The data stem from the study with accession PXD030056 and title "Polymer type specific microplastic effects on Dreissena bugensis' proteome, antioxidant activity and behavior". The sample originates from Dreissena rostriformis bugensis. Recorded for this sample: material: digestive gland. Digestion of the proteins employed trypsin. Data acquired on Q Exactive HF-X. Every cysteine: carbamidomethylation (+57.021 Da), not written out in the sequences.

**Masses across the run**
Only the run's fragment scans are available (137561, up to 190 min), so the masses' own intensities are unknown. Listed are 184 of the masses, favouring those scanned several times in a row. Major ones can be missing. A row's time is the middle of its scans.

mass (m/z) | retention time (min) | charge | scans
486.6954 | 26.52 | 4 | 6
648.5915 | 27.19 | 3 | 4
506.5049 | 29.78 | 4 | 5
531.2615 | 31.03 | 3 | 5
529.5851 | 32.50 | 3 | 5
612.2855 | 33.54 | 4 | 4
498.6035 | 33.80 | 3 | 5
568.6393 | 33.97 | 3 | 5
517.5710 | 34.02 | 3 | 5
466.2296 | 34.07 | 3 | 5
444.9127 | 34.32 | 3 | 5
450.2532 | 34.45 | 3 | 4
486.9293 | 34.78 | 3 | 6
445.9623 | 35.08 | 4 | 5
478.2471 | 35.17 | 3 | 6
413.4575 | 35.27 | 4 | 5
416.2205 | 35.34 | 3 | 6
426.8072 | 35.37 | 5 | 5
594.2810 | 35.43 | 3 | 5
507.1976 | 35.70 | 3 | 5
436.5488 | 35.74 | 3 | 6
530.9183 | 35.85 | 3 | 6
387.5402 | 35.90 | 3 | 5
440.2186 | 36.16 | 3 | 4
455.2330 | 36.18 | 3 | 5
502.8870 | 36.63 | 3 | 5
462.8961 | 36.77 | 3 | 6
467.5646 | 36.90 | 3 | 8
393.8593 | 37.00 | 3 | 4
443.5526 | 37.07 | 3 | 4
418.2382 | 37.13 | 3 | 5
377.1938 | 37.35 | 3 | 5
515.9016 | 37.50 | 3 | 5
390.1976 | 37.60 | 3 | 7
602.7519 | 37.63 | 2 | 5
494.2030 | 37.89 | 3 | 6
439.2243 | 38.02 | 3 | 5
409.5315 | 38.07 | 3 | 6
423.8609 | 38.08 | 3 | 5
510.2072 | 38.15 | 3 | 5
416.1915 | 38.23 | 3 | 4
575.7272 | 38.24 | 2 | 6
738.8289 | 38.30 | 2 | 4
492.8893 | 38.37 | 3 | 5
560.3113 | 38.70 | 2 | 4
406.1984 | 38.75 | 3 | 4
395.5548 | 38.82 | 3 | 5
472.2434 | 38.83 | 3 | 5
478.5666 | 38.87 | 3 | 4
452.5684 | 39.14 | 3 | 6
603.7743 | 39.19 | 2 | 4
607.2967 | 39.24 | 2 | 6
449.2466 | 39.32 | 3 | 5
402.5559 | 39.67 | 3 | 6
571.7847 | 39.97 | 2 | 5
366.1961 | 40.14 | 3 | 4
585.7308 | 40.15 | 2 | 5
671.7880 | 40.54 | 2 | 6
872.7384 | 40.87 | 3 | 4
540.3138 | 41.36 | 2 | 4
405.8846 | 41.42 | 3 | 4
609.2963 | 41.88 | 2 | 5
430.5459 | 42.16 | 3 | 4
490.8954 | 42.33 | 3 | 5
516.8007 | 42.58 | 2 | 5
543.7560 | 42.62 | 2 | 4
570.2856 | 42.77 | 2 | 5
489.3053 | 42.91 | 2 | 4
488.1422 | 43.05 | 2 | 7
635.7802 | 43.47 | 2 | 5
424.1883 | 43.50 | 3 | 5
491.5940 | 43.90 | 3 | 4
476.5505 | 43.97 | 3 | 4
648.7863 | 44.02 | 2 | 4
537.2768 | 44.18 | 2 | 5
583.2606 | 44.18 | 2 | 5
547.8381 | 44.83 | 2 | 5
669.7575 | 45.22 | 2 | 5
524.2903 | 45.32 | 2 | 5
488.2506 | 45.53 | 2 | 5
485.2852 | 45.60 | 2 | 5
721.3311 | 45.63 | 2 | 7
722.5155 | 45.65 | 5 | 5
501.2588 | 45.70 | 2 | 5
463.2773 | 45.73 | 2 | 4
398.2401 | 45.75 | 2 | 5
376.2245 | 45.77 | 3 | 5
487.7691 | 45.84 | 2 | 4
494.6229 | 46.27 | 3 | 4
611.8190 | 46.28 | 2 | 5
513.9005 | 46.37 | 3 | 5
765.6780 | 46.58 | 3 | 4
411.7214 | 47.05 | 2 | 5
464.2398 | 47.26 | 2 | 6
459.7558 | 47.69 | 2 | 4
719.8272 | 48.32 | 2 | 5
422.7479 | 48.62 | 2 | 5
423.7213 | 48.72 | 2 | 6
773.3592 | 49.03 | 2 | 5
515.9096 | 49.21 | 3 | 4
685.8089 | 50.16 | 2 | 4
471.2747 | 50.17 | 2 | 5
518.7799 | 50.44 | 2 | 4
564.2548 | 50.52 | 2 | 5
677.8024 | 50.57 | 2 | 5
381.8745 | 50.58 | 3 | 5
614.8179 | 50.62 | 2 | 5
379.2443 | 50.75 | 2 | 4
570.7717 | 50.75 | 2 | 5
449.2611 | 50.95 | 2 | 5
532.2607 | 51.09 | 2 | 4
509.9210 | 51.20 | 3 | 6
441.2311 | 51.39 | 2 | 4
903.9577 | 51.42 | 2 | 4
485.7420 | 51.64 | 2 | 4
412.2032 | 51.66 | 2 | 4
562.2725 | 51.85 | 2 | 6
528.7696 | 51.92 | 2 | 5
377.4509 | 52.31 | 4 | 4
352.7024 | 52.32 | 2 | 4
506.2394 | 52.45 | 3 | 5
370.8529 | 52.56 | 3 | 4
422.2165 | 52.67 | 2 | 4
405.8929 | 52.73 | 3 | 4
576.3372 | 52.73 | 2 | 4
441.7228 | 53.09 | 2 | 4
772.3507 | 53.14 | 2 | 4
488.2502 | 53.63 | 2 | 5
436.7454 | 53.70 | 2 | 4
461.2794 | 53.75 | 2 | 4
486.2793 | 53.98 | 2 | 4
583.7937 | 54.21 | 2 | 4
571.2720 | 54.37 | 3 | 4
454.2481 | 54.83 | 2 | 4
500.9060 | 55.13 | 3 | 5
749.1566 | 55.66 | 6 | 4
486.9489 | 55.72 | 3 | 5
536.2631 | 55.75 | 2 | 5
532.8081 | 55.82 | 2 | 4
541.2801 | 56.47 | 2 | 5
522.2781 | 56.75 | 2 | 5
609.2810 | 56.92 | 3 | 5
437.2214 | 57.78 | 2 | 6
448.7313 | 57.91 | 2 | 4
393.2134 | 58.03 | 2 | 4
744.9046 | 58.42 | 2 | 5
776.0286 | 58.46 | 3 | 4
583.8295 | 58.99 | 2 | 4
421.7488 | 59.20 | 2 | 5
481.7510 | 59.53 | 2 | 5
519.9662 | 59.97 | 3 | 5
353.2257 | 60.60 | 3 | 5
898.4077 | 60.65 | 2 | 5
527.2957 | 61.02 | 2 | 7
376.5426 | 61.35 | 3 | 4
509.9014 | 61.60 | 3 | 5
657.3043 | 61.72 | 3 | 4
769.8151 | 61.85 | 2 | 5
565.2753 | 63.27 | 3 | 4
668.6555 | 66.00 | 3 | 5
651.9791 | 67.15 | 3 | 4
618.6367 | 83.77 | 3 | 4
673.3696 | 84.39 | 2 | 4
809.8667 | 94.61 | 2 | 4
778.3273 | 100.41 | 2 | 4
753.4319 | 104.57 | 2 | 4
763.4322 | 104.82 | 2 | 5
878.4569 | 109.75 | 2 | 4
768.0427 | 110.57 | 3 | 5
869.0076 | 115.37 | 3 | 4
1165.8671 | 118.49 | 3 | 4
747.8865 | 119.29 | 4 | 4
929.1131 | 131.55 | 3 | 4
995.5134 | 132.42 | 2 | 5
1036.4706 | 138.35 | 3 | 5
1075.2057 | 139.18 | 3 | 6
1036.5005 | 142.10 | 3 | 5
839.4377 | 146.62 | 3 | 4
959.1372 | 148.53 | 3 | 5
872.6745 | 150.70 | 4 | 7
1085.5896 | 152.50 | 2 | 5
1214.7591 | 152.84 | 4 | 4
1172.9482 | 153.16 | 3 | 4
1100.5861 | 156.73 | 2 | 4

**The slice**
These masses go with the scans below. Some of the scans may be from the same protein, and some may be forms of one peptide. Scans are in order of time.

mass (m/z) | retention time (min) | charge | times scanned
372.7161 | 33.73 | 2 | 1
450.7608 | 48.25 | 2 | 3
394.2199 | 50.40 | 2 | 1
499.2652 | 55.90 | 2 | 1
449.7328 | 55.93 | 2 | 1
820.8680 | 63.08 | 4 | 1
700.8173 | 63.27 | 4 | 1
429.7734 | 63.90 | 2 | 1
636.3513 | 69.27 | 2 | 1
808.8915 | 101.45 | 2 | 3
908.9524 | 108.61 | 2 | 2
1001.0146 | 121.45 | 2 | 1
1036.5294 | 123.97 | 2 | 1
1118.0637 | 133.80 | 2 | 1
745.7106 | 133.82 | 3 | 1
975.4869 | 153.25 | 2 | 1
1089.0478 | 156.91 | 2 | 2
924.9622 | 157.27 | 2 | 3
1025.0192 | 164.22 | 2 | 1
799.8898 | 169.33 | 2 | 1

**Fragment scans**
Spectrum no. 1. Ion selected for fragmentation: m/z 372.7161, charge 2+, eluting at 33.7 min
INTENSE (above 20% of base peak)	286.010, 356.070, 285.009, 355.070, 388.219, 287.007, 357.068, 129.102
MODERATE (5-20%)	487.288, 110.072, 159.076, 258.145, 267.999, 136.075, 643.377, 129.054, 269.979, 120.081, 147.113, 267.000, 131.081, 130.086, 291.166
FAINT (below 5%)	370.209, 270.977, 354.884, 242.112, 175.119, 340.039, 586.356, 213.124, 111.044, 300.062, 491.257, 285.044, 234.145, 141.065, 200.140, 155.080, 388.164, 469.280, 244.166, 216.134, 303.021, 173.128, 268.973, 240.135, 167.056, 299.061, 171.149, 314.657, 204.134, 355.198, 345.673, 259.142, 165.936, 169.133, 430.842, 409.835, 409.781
Annotated peaks:
147.113  y1
234.145  y2
291.166  y3
388.219  y4
487.288  y5
586.356  y6
643.377  y7
159.076  b2
258.145  b3
129.102  y1-18
130.086  y1-17
216.134  y2-18
370.209  y4-18
469.280  y5-18
141.065  b2-18
240.135  b3-18
131.081  a2
242.112  int. PGS
Hits:
- TGVVPGSK (prob. 99%)

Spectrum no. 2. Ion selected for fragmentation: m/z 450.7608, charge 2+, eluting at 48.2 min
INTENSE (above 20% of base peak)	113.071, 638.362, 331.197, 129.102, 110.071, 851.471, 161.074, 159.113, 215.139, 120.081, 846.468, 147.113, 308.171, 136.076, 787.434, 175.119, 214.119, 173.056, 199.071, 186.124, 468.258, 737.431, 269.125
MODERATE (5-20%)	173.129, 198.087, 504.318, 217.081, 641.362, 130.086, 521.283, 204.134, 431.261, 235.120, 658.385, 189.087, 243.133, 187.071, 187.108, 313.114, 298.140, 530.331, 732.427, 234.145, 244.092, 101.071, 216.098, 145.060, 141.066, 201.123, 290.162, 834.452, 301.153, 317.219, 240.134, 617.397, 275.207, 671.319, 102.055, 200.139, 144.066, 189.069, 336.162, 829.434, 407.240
Annotated peaks:
147.113  y1
204.134  y2
317.219  y3
431.261  y4
530.331  y5
658.385  y6
787.434  y7
243.133  b2
129.102  y1-18
130.086  y1-17
186.124  y2-18
187.108  y2-17
641.362  y6-17
215.139  a2
101.071  imm Q
102.055  imm E
Hits:
- IEQVNIGK (prob. 99%)

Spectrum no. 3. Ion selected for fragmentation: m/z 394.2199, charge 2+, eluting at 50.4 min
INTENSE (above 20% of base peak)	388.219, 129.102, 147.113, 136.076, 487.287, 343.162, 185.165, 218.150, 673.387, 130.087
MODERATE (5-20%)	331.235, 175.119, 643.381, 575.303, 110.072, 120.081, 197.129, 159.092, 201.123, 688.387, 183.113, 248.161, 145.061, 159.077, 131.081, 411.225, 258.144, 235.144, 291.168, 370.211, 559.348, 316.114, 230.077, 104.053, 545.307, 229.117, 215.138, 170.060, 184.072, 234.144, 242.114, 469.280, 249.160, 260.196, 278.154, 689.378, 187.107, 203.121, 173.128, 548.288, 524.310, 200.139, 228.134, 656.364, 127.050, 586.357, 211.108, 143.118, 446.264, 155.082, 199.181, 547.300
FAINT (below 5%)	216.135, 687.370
Relative to scan 1, the neutral mass is about 43.01 Da heavier. Recurring here: that scan's y1, y2, y3, y4, y5, y6 and y7.
Annotated peaks:
147.113  y1
234.144  y2
291.168  y3
388.219  y4
487.287  y5
586.357  y6
643.381  y7
145.061  b1
129.102  y1-18
130.087  y1-17
216.135  y2-18
370.211  y4-18
469.280  y5-18
235.144  y5-18^2
184.072  b2-18
242.114  int. PGS
Hits:
- [Carbamyl]-TGVVPGSK (prob. 90%)

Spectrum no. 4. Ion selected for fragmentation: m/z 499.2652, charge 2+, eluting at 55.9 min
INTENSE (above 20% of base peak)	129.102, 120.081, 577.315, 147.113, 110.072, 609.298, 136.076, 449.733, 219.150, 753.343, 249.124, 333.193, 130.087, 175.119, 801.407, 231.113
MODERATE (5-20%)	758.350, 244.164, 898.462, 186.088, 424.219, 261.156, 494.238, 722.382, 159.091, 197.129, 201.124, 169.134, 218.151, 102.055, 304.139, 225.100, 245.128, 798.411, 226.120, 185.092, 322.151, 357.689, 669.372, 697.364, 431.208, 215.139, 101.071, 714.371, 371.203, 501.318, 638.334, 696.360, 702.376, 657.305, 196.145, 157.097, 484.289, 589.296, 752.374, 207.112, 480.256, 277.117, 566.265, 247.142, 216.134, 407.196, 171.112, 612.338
Annotated peaks:
147.113  y1
333.193  y2
480.256  y3
577.315  y4
714.371  y5
357.689  y5^2
801.407  y6
898.462  y7
449.733  y7^2
197.129  b2
129.102  y1-18
130.087  y1-17
169.134  a2
304.139  int. PSH-18
322.151  int. PSH
431.208  int. PFW
110.072  imm H
120.081  imm F
159.091  imm W
Hits:
- VPSHPFWK (prob. 99%)

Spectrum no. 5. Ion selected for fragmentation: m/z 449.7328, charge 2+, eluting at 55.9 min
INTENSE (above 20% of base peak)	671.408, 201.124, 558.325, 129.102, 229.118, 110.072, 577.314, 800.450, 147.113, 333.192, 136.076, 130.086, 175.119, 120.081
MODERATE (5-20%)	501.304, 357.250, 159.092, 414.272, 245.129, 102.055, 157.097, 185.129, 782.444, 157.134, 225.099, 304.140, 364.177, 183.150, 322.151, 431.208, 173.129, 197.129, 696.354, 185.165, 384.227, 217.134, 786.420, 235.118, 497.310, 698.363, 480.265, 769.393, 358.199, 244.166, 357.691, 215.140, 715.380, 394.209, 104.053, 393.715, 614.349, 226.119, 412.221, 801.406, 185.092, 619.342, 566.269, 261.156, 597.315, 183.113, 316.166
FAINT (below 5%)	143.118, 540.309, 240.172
Against scan 4, the neutral mass is about 99.06 Da lighter. Recurring here: that scan's y1, y2, y3, y4, y5^2 and y6.
Annotated peaks:
147.113  y1
333.192  y2
480.265  y3
577.314  y4
357.691  y5^2
801.406  y6
185.092  b2
322.151  b3
566.269  b5
129.102  y1-18
130.086  y1-17
316.166  y2-17
304.140  b3-18
157.097  a2
431.208  int. PFW
110.072  imm H
120.081  imm F
159.092  imm W
Hits:
- PSHPFWK (prob. 99%)

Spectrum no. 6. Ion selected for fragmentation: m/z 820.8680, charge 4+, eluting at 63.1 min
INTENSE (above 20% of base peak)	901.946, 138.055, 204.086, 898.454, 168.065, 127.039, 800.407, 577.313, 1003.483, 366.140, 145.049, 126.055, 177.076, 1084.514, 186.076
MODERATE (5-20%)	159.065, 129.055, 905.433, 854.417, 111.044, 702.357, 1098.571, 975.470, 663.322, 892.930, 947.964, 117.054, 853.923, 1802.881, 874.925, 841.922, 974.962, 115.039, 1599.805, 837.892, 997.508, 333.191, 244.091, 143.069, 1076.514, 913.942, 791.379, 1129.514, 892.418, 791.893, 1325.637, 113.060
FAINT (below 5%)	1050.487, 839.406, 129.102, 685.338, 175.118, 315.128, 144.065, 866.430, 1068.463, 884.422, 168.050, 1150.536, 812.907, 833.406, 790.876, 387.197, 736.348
Annotated peaks:
333.191  y2
577.313  y4
898.454  y7
997.508  y8
1098.571  y9
736.348  y12^2
702.357  b6
129.102  y1-18
685.338  b6-17
138.055  oxonium HexNAc fragment
144.065  oxonium HexNAc fragment
168.065  oxonium HexNAc-2H2O
186.076  oxonium HexNAc-H2O
204.086  oxonium HexNAc
366.140  oxonium HexHexNAc
800.407  Y0^2
901.946  Y1^2
974.962  Y1+Fuc^2
1003.483  Y2^2
1076.514  Y2+Fuc^2
1084.514  Y3^2
1599.805  Y0
1802.881  Y1
975.470  Y1+Fuc^2 13C
Hits:
- KCNVTVPSHPFWK plus an N-glycan near 1679 Da; its composition is open, taking the precursor as the M+2 isotope peak (prob. 90%)

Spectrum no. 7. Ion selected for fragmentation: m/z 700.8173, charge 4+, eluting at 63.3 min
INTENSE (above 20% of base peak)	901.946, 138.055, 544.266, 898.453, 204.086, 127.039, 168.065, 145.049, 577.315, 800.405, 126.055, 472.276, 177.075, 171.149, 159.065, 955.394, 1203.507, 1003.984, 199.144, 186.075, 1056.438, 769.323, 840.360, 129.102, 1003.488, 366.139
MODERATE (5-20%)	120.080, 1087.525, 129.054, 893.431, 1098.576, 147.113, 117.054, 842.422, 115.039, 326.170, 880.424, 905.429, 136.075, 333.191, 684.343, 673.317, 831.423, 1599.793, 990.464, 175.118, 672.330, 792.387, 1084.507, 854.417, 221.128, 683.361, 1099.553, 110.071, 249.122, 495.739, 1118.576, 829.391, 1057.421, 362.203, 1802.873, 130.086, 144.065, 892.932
Annotated peaks:
147.113  y1
333.191  y2
577.315  y4
898.453  y7
1098.576  y9
129.102  y1-18
130.086  y1-17
684.343  b6-18
138.055  oxonium HexNAc fragment
144.065  oxonium HexNAc fragment
168.065  oxonium HexNAc-2H2O
186.075  oxonium HexNAc-H2O
204.086  oxonium HexNAc
366.139  oxonium HexHexNAc
800.405  Y0^2
901.946  Y1^2
1003.488  Y2^2
1084.507  Y3^2
1599.793  Y0
1802.873  Y1
110.071  imm H
120.080  imm F
1003.984  Y2^2 13C
Hits:
- KCNVTVPSHPFWK carrying about 1200 Da of N-glycan of unsettled composition (prob. 90%)

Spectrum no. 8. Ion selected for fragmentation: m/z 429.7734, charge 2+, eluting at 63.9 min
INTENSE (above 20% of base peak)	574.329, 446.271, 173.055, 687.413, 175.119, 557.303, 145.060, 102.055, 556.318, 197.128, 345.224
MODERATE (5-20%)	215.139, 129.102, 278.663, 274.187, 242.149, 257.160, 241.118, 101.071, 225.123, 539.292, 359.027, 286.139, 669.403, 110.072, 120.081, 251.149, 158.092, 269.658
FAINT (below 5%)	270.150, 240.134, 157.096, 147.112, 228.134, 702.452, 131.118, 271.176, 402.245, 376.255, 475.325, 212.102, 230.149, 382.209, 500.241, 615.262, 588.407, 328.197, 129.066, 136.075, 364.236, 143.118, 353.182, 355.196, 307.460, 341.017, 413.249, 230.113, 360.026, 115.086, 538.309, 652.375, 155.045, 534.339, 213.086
Annotated peaks:
147.112  y1
376.255  y3
475.325  y4
588.407  y5
702.452  y6
157.096  b1
129.102  a1
Hits:
- [Carbamyl]-LNLVTKK (prob. 40%)
- KEVRAVR as its M+1 isotope (prob. 5%)
- another sequence or form (prob. 55%)
The evidence is split between these peptides.

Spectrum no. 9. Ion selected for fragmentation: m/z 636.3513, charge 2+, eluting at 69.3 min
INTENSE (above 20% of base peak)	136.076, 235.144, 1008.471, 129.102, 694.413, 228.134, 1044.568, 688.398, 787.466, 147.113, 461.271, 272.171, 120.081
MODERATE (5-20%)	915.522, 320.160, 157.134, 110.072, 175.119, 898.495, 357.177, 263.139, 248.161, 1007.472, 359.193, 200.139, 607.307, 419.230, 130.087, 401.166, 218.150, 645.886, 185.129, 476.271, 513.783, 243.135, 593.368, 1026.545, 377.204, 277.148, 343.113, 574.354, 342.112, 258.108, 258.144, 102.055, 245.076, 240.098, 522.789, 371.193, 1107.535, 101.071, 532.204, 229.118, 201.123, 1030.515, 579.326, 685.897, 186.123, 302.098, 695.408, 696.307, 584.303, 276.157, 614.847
Annotated peaks:
147.113  y1
276.157  y2
461.271  y4
574.354  y5
688.398  y6
787.466  y7
915.522  y8
1044.568  y9
522.789  y9^2
579.326  y10^2
228.134  b2
357.177  b3
584.303  b5
129.102  y1-18
130.087  y1-17
258.144  y2-18
898.495  y8-17
513.783  y9-18^2
200.139  a2
371.193  int. IEQ
101.071  imm Q
102.055  imm E
Hits:
- [Carbamyl]-AIEQVNIGKEK (prob. 85%)
- another sequence or form (prob. 15%)

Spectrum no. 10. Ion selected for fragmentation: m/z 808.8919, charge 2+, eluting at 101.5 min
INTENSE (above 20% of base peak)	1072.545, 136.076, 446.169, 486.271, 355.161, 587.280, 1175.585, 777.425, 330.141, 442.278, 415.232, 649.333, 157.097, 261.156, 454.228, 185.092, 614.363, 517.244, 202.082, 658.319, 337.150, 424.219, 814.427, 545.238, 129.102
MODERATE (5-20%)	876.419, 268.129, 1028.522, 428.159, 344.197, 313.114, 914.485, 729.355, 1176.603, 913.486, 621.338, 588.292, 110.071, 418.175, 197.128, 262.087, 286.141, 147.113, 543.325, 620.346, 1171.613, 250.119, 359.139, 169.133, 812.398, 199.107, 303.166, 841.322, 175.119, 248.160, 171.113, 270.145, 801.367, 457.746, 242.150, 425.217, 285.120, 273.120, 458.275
Annotated peaks:
147.113  y1
261.156  y2
424.219  y3
587.280  y4
658.319  y5
729.355  y6
876.419  y7
1072.545  y9
1171.613  y10
185.092  b2
286.141  b3
446.169  b4
545.238  b5
129.102  y1-18
268.129  b3-18
428.159  b4-18
157.097  a2
418.175  a4
517.244  a5
344.197  int. PVF
359.139  int. PTC
415.232  int. PVFA
486.271  int. PVFAA
649.333  int. PVFAAY
136.076  imm Y
Hits:
- SPTCVPVFAAYYNK (prob. 99%)

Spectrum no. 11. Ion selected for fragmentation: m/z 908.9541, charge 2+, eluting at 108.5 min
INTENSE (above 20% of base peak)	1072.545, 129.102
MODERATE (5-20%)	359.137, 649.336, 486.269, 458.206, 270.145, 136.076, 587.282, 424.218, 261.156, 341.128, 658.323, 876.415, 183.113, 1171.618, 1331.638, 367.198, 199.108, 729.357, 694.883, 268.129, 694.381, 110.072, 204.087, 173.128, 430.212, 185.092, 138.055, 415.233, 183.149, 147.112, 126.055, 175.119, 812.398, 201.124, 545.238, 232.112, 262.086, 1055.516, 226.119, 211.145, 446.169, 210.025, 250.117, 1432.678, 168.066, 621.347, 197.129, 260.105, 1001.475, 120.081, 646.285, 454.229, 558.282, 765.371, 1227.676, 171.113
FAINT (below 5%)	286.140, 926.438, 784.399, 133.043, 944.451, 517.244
Compared with scan 10, the neutral mass is about 200.12 Da heavier. Recurring here: scan 10's y2, y3, y4, y5, y6, y7, y9 and y10. Moved by the same mass: that scan's b4 to 646.285 (b6 here).
Annotated peaks:
147.112  y1
261.156  y2
424.218  y3
587.282  y4
658.323  y5
729.357  y6
876.415  y7
1072.545  y9
1171.618  y10
1331.638  y11
1432.678  y12
765.371  y13^2
201.124  b2
646.285  b6
129.102  y1-18
1055.516  y9-17
183.113  b2-18
270.145  b3-18
367.198  b4-18
173.128  a2
171.113  int. PT-28
185.092  int. SP
197.129  int. VP
199.108  int. PT
232.112  int. CV-28
260.105  int. CV
262.086  int. TC
268.129  int. TSP-18
286.140  int. TSP
341.128  int. PTC-18
359.137  int. PTC
415.233  int. PVFA
446.169  int. SPTC
458.206  int. PTCV
486.269  int. PVFAA
649.336  int. PVFAAY
120.081  imm F
133.043  imm C(cam)
136.076  imm Y
Hits:
- VTSPTCVPVFAAYYNK (prob. 99%)

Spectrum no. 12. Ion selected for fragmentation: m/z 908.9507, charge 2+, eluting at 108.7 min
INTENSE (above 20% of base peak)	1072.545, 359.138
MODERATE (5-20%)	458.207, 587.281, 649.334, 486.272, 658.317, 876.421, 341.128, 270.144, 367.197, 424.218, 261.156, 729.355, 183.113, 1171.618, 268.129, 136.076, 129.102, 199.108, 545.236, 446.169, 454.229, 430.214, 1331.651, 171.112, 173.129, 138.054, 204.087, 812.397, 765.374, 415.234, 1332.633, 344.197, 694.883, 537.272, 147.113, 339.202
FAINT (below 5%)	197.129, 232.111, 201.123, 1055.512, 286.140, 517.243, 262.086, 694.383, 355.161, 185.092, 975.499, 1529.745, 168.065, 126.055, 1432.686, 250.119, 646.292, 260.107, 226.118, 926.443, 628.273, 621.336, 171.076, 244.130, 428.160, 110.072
Same precursor as scan 11 and at about the same time. The peaks in common include scan 11's y5, y6, y7, y9, y10, y11, y12 and y13^2.
Annotated peaks:
147.113  y1
261.156  y2
424.218  y3
587.281  y4
658.317  y5
729.355  y6
876.421  y7
975.499  y8
1072.545  y9
1171.618  y10
1331.651  y11
1432.686  y12
1529.745  y13
765.374  y13^2
201.123  b2
646.292  b6
129.102  y1-18
244.130  y2-17
1055.512  y9-17
183.113  b2-18
270.144  b3-18
367.197  b4-18
628.273  b6-18
173.129  a2
171.112  int. PT-28
185.092  int. SP
197.129  int. VP
199.108  int. PT
232.111  int. CV-28
260.107  int. CV
262.086  int. TC
268.129  int. TSP-18
286.140  int. TSP
341.128  int. PTC-18
344.197  int. PVF
359.138  int. PTC
415.234  int. PVFA
446.169  int. SPTC
458.207  int. PTCV
486.272  int. PVFAA
649.334  int. PVFAAY
136.076  imm Y
Hits:
- VTSPTCVPVFAAYYNK (prob. 99%)

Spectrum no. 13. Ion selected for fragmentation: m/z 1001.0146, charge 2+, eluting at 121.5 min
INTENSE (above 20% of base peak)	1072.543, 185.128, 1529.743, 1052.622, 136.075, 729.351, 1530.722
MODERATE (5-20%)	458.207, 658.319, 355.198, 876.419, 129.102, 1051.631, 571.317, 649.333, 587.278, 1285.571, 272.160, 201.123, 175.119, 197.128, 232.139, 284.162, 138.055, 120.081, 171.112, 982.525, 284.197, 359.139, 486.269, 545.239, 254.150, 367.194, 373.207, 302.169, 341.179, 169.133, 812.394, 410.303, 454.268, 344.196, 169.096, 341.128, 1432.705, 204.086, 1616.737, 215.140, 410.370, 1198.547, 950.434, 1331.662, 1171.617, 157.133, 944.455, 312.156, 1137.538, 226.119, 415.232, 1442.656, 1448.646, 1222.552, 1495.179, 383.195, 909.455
Against scan 11, the neutral mass is about 184.12 Da heavier. The peaks in common include scan 11's y4, y5, y6, y7, y9, y10, y11 and y12.
Annotated peaks:
587.278  y4
658.319  y5
729.351  y6
876.419  y7
1072.543  y9
1171.617  y10
1331.662  y11
1432.705  y12
1529.743  y13
944.455  y17^2
185.128  b2
284.197  b3
129.102  y1-18
454.268  b5-18
812.394  b8-18
157.133  a2
254.150  int. AVT-18
272.160  int. AVT
341.128  int. PTC-18
344.196  int. PVF
359.139  int. PTC
415.232  int. PVFA
458.207  int. PTCV
486.269  int. PVFAA
649.333  int. PVFAAY
120.081  imm F
136.075  imm Y
Hits:
- IAVTSPTCVPVFAAYYNK (prob. 99%)

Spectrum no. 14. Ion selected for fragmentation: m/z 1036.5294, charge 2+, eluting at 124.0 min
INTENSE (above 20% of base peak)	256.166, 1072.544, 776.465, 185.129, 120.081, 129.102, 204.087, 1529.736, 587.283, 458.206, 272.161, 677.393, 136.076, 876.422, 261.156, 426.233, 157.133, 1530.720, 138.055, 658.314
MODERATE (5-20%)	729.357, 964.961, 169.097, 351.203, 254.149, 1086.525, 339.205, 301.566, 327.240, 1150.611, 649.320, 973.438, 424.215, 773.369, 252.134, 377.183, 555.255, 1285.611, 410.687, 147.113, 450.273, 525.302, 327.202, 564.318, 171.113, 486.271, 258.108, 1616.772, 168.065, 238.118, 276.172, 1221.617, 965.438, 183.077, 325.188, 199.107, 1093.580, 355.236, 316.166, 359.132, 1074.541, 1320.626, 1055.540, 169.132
Relative to scan 13, the neutral mass is about 71.03 Da heavier. The peaks in common include that scan's y4, y5, y6, y7, y9 and y13. Moved by the same mass: that scan's b2 to 256.166 (b3 here), b3 to 355.236 (b4 here).
Annotated peaks:
147.113  y1
261.156  y2
424.215  y3
587.283  y4
658.314  y5
729.357  y6
876.422  y7
1072.544  y9
1529.736  y13
1616.772  y14
185.129  b2
256.166  b3
355.236  b4
129.102  y1-18
525.302  b6-18
157.133  a2
327.240  a4
171.113  int. AV
199.107  int. PT
254.149  int. AVT-18
272.161  int. AVT
458.206  int. PTCV
486.271  int. PVFAA
555.255  int. PTCVP
120.081  imm F
136.076  imm Y
Hits:
- AIAVTSPTCVPVFAAYYNK (prob. 99%)

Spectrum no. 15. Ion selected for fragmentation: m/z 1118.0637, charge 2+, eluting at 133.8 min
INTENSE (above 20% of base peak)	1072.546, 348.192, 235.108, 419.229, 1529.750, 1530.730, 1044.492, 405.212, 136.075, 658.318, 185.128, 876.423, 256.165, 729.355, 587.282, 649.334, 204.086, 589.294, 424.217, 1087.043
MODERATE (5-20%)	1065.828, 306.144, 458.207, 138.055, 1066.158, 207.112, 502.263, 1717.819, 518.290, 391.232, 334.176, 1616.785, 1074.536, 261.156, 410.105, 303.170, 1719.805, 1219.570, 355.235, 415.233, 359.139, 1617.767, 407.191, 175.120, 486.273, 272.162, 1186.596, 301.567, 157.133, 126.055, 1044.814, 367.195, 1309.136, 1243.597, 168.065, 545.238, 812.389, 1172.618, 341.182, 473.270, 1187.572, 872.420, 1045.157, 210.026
Compared with scan 14, the neutral mass is about 163.07 Da heavier. Shared peaks include scan 14's y3, y4, y5, y6, y7, y9, y13 and y14. Shifted by that mass: scan 14's b2 to 348.192 (b3 here), b3 to 419.229 (b4 here).
Annotated peaks:
261.156  y2
424.217  y3
587.282  y4
658.318  y5
729.355  y6
876.423  y7
1072.546  y9
1529.750  y13
1616.785  y14
1717.819  y15
235.108  b2
348.192  b3
419.229  b4
407.191  y3-17
207.112  a2
391.232  a4
157.133  int. AI-28
185.128  int. AI
256.165  int. AIA
272.162  int. AVT
306.144  int. AAY
355.235  int. AIAV
359.139  int. PTC
415.233  int. PVFA
458.207  int. PTCV
486.273  int. PVFAA
649.334  int. PVFAAY
136.075  imm Y
Hits:
- YAIAVTSPTCVPVFAAYYNK (prob. 99%)

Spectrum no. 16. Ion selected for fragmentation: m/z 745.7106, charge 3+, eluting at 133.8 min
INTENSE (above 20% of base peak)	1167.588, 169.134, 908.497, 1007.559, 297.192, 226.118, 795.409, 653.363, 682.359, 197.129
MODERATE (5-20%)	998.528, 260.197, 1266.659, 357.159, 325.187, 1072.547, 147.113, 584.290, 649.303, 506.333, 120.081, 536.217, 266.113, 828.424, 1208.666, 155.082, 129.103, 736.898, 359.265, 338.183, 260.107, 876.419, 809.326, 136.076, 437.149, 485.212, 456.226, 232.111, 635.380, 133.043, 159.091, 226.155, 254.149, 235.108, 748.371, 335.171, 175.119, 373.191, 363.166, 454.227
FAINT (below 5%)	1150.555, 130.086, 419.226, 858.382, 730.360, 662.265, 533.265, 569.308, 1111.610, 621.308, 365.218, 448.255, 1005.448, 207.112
The same neutral mass as scan 15, at another charge and at about the same time. The peaks in common include scan 15's b2, b4, y7 and y9.
Annotated peaks:
147.113  y1
876.419  y7
1072.547  y9
235.108  b2
419.226  b4
129.103  y1-18
130.086  y1-17
207.112  a2
120.081  imm F
133.043  imm C(cam)
136.076  imm Y
Hits:
- YAIAVTSPTCVPVFAAYYNK (prob. 90%)
Probably mixed in: AGPVCVICEFVLK, 2+, precursor 746.38. Ions: b3 226.118, y2 260.197, b4 325.187, y3 359.265, y4 506.333, b6 584.290, y5 635.380, y6 795.409, y7 908.497, y8 1007.559, y9 1167.588, y10 1266.659

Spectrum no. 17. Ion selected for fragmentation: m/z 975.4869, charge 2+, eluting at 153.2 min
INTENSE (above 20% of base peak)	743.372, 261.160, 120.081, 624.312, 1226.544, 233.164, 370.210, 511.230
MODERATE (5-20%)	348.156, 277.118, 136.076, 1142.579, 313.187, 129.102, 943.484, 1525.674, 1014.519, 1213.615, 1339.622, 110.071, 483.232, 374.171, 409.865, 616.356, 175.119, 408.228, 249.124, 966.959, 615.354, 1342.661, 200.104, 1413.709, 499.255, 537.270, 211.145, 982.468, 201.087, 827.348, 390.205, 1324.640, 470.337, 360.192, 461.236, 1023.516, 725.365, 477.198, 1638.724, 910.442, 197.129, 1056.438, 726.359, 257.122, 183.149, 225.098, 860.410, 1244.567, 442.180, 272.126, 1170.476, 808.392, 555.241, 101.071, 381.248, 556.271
Annotated peaks:
370.210  y3
499.255  y4
743.372  y6
943.484  y8
1014.519  y9
1142.579  y11
1213.615  y12
1342.661  y13
1413.709  y14
261.160  b2
408.228  b3
537.270  b4
808.392  b7
725.365  y6-18
1324.640  y13-18
233.164  a2
966.959  prec-17^2
183.149  int. IP-28
200.104  int. AGA
201.087  int. EA
211.145  int. IP
249.124  int. FE-28
272.126  int. AEA
277.118  int. FE
348.156  int. FEA
374.171  int. PFE
390.205  int. LFE
461.236  int. LFEA
477.198  int. FEAE
511.230  int. PFEH
624.312  int. PFEHL
110.071  imm H
120.081  imm F
Hits:
- FLFEAEAGAASIPFEHLT (prob. 99%)

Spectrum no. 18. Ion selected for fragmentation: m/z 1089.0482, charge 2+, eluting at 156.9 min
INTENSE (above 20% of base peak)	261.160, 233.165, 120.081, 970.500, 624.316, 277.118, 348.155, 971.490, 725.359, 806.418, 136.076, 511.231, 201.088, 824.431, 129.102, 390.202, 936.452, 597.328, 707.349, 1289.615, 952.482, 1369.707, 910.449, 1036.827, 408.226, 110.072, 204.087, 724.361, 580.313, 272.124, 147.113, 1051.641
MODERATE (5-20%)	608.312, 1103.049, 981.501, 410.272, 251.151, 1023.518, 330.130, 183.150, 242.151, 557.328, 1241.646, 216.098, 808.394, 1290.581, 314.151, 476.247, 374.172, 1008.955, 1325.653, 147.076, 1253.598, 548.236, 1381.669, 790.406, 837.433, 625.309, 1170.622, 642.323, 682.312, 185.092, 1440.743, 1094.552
Relative to scan 17, this peptide measures about 227.12 Da heavier. Recurring here: that scan's b2, b3 and b7. Shifted by that mass: scan 17's y3 to 597.328 (y5 here), y6 to 970.500 (y8 here), y8 to 1170.622 (y10 here), y9 to 1241.646 (y11 here), y11 to 1369.707 (y13 here).
Annotated peaks:
147.076  y1
597.328  y5
970.500  y8
1170.622  y10
1241.646  y11
1369.707  y13
1440.743  y14
261.160  b2
408.226  b3
608.312  b5
808.394  b7
936.452  b9
580.313  y5-17
952.482  y8-18
233.165  a2
272.124  int. AEA
330.130  int. EAE
348.155  int. FEA
374.172  int. PFE
390.202  int. LFE
511.231  int. PFEH
624.316  int. PFEHL
725.359  int. PFEHLT
110.072  imm H
120.081  imm F
Hits:
- FLFEAEAGAASIPFEHLTVQ (prob. 99%)

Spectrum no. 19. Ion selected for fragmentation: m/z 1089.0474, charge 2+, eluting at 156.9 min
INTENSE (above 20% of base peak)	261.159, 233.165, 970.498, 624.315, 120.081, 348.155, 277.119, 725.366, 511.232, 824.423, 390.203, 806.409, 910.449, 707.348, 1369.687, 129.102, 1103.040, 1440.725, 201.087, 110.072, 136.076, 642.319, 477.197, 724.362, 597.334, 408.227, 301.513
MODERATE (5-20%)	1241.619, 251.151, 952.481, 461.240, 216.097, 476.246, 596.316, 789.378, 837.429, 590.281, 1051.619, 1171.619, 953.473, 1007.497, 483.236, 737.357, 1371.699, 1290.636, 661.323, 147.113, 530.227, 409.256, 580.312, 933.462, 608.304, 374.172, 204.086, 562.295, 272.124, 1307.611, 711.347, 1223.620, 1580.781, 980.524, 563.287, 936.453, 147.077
The same precursor as scan 18 and at about the same time. Recurring here: that scan's b3, b5, b9, y1, y5, y8, y13 and y14.
Annotated peaks:
147.077  y1
597.334  y5
970.498  y8
1369.687  y13
1440.725  y14
261.159  b2
408.227  b3
608.304  b5
737.357  b6
936.453  b9
1007.497  b10
1580.781  b15
580.312  y5-17
952.481  y8-18
953.473  y8-17
1223.620  y11-18
233.165  a2
272.124  int. AEA
348.155  int. FEA
374.172  int. PFE
390.203  int. LFE
461.240  int. LFEA
477.197  int. FEAE
511.232  int. PFEH
624.315  int. PFEHL
725.366  int. PFEHLT
110.072  imm H
120.081  imm F
Hits:
- FLFEAEAGAASIPFEHLTVQ (prob. 99%)

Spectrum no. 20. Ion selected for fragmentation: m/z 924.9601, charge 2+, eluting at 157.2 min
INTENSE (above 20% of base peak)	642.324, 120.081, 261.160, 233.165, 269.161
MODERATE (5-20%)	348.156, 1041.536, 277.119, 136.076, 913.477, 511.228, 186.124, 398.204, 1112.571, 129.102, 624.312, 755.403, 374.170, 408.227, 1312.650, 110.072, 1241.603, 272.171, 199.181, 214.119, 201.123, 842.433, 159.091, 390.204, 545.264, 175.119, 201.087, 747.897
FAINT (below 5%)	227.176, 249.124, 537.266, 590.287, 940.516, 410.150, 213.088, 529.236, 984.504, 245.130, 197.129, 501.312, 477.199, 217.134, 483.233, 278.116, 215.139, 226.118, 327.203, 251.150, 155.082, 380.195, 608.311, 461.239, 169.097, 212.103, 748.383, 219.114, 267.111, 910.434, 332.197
Against scan 17, the neutral mass is about 101.05 Da lighter. Recurring here: that scan's b2, b3 and b4. Moved by the same mass: that scan's y3 to 269.161 (y2 here), y4 to 398.204 (y3 here), y6 to 642.324 (y5 here), y8 to 842.433 (y7 here), y9 to 913.477 (y8 here).
Annotated peaks:
269.161  y2
398.204  y3
545.264  y4
642.324  y5
755.403  y6
842.433  y7
913.477  y8
984.504  y9
1041.536  y10
1112.571  y11
1241.603  y12
1312.650  y13
261.160  b2
408.227  b3
537.266  b4
608.311  b5
251.150  y2-18
380.195  y3-18
624.312  y5-18
590.287  b5-18
233.165  a2
201.087  int. EA
201.123  int. SI
217.134  int. PF-28
245.130  int. PF
249.124  int. FE-28
277.119  int. FE
348.156  int. FEA
374.170  int. PFE
390.204  int. LFE
461.239  int. LFEA
477.199  int. FEAE
511.228  int. PFEH
110.072  imm H
120.081  imm F
Hits:
- FLFEAEAGAASIPFEHL (prob. 99%)

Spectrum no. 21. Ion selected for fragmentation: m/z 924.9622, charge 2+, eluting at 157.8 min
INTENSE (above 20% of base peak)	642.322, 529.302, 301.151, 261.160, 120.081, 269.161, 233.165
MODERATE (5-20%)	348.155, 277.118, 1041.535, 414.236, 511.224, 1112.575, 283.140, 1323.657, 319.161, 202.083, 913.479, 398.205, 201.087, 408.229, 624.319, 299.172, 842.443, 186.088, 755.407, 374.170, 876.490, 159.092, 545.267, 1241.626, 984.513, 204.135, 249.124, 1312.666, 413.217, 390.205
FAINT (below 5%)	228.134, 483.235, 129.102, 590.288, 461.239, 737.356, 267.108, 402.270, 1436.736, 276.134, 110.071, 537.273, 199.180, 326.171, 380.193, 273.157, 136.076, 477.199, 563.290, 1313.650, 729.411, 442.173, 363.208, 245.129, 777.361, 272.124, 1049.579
Same precursor as scan 20. Recurring here: that scan's y6, y7, y8, y9, y10, y11, y12 and y13.
Annotated peaks:
269.161  y2
398.205  y3
545.267  y4
642.322  y5
755.407  y6
842.443  y7
913.479  y8
984.513  y9
1041.535  y10
1112.575  y11
1241.626  y12
1312.666  y13
261.160  b2
408.229  b3
537.273  b4
737.356  b6
380.193  y3-18
624.319  y5-18
590.288  b5-18
233.165  a2
201.087  int. EA
245.129  int. PF
249.124  int. FE-28
267.108  int. EH
272.124  int. AEA
277.118  int. FE
348.155  int. FEA
374.170  int. PFE
390.205  int. LFE
461.239  int. LFEA
477.199  int. FEAE
110.071  imm H
120.081  imm F
Hits:
- FLFEAEAGAASIPFEHL (prob. 99%)

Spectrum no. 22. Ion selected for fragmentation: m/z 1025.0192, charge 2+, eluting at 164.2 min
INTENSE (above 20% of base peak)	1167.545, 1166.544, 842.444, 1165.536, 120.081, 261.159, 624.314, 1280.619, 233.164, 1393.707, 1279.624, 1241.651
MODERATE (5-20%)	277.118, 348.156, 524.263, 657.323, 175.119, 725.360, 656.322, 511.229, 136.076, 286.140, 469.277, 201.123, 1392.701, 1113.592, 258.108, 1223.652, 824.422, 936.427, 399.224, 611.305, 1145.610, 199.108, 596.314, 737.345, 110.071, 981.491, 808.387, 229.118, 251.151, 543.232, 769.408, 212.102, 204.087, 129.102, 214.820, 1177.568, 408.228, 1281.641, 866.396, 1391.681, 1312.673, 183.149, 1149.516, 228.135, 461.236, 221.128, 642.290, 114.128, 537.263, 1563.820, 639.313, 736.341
Against scan 17, the neutral mass is about 99.06 Da heavier. Recurring here: scan 17's b2, b3 and b7. Moved by the same mass: that scan's y3 to 469.277 (y4 here), y6 to 842.444 (y7 here), y9 to 1113.592 (y10 here), y11 to 1241.651 (y12 here).
Annotated peaks:
469.277  y4
842.444  y7
1113.592  y10
1241.651  y12
261.159  b2
408.228  b3
737.345  b6
808.387  b7
201.123  y2-18
824.422  y7-18
233.164  a2
258.108  int. EAG
348.156  int. FEA
461.236  int. LFEA
511.229  int. PFEH
624.314  int. PFEHL
725.360  int. PFEHLT
110.071  imm H
120.081  imm F
Hits:
- FLFEAEAGAASIPFEHLTV (prob. 90%)

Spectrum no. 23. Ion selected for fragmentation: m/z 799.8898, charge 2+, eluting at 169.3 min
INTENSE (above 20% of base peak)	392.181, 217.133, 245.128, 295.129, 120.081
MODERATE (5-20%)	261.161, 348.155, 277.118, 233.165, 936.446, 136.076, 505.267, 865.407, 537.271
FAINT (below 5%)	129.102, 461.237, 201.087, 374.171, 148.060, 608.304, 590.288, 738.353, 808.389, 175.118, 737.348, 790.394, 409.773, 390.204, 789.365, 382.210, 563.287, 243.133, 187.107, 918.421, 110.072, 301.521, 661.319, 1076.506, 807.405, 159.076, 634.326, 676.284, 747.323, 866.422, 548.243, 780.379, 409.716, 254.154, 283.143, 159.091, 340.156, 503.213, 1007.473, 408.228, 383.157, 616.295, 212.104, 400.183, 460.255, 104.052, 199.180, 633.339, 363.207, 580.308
Relative to scan 20, the neutral mass is about 250.14 Da lighter. Shared peaks include scan 20's b2, b3, b4 and b5. Moved by the same mass: that scan's y3 to 148.060 (y1 here), y4 to 295.129 (y2 here), y5 to 392.181 (y3 here), y6 to 505.267 (y4 here).
Annotated peaks:
148.060  y1
295.129  y2
392.181  y3
505.267  y4
261.161  b2
408.228  b3
537.271  b4
608.304  b5
737.348  b6
808.389  b7
865.407  b8
936.446  b9
1007.473  b10
277.118  y2-18
374.171  y3-18
1076.506  b11-18
233.165  a2
159.076  int. AS
201.087  int. EA
217.133  int. PF-28
245.128  int. PF
348.155  int. FEA
390.204  int. LFE
461.237  int. LFEA
120.081  imm F
Hits:
- FLFEAEAGAASIPFE (prob. 99%)

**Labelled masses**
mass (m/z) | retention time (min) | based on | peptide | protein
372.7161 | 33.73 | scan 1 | TGVVPGSK | Mammalian ependymin-related protein 1-like (A0A9D4KTU5)
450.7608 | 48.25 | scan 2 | IEQVNIGK | Mammalian ependymin-related protein 1-like (A0A9D4KTU5)
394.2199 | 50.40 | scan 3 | [Carbamyl]-TGVVPGSK | Mammalian ependymin-related protein 1-like (A0A9D4KTU5)
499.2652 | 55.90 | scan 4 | VPSHPFWK | Mammalian ependymin-related protein 1-like (A0A9D4KTU5)
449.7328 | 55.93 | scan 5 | PSHPFWK | Mammalian ependymin-related protein 1-like (A0A9D4KTU5)
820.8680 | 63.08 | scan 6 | KCNVTVPSHPFWK plus an N-glycan near 1679 Da; its composition is open, taking the precursor as the M+2 isotope peak | Mammalian ependymin-related protein 1-like (A0A9D4KTU5)
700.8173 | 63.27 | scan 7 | KCNVTVPSHPFWK, glycosylated (about 1200 Da of glycan, composition uncertain) | Mammalian ependymin-related protein 1-like (A0A9D4KTU5)
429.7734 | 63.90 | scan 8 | [Carbamyl]-LNLVTKK (only a guess) | Mammalian ependymin-related protein 1-like (A0A9D4KTU5), if the peptide is right
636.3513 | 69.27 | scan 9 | [Carbamyl]-AIEQVNIGKEK | Mammalian ependymin-related protein 1-like (A0A9D4KTU5)
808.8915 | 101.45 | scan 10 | SPTCVPVFAAYYNK | Mammalian ependymin-related protein 1-like (A0A9D4KTU5)
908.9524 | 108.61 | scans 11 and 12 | VTSPTCVPVFAAYYNK | Mammalian ependymin-related protein 1-like (A0A9D4KTU5)
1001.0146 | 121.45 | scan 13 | IAVTSPTCVPVFAAYYNK | Mammalian ependymin-related protein 1-like (A0A9D4KTU5)
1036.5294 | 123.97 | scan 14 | AIAVTSPTCVPVFAAYYNK | Mammalian ependymin-related protein 1-like (A0A9D4KTU5)
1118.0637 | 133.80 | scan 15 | YAIAVTSPTCVPVFAAYYNK | Mammalian ependymin-related protein 1-like (A0A9D4KTU5)
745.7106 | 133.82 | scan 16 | YAIAVTSPTCVPVFAAYYNK | Mammalian ependymin-related protein 1-like (A0A9D4KTU5)
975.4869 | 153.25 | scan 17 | FLFEAEAGAASIPFEHLT | Mammalian ependymin-related protein 1-like (A0A9D4KTU5)
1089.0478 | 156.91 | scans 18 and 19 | FLFEAEAGAASIPFEHLTVQ | Mammalian ependymin-related protein 1-like (A0A9D4KTU5)
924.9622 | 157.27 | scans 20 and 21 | FLFEAEAGAASIPFEHL | Mammalian ependymin-related protein 1-like (A0A9D4KTU5)
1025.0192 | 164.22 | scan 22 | FLFEAEAGAASIPFEHLTV | Mammalian ependymin-related protein 1-like (A0A9D4KTU5)
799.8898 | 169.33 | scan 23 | FLFEAEAGAASIPFE | Mammalian ependymin-related protein 1-like (A0A9D4KTU5)

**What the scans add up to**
- Scans 1, 2, 3, 4, 5, 6, 7, 9, 10, 11, 12, 13, 14, 15, 16, 17, 18, 19, 20, 21, 22 and 23: 16 peptides of Mammalian ependymin-related protein 1-like (DPMN_088273, A0A9D4KTU5, Dreissena polymorpha). These scans cover residues 58-68, 91-131 and 143-162 of its 193 residues. Scan 8 may belong here too.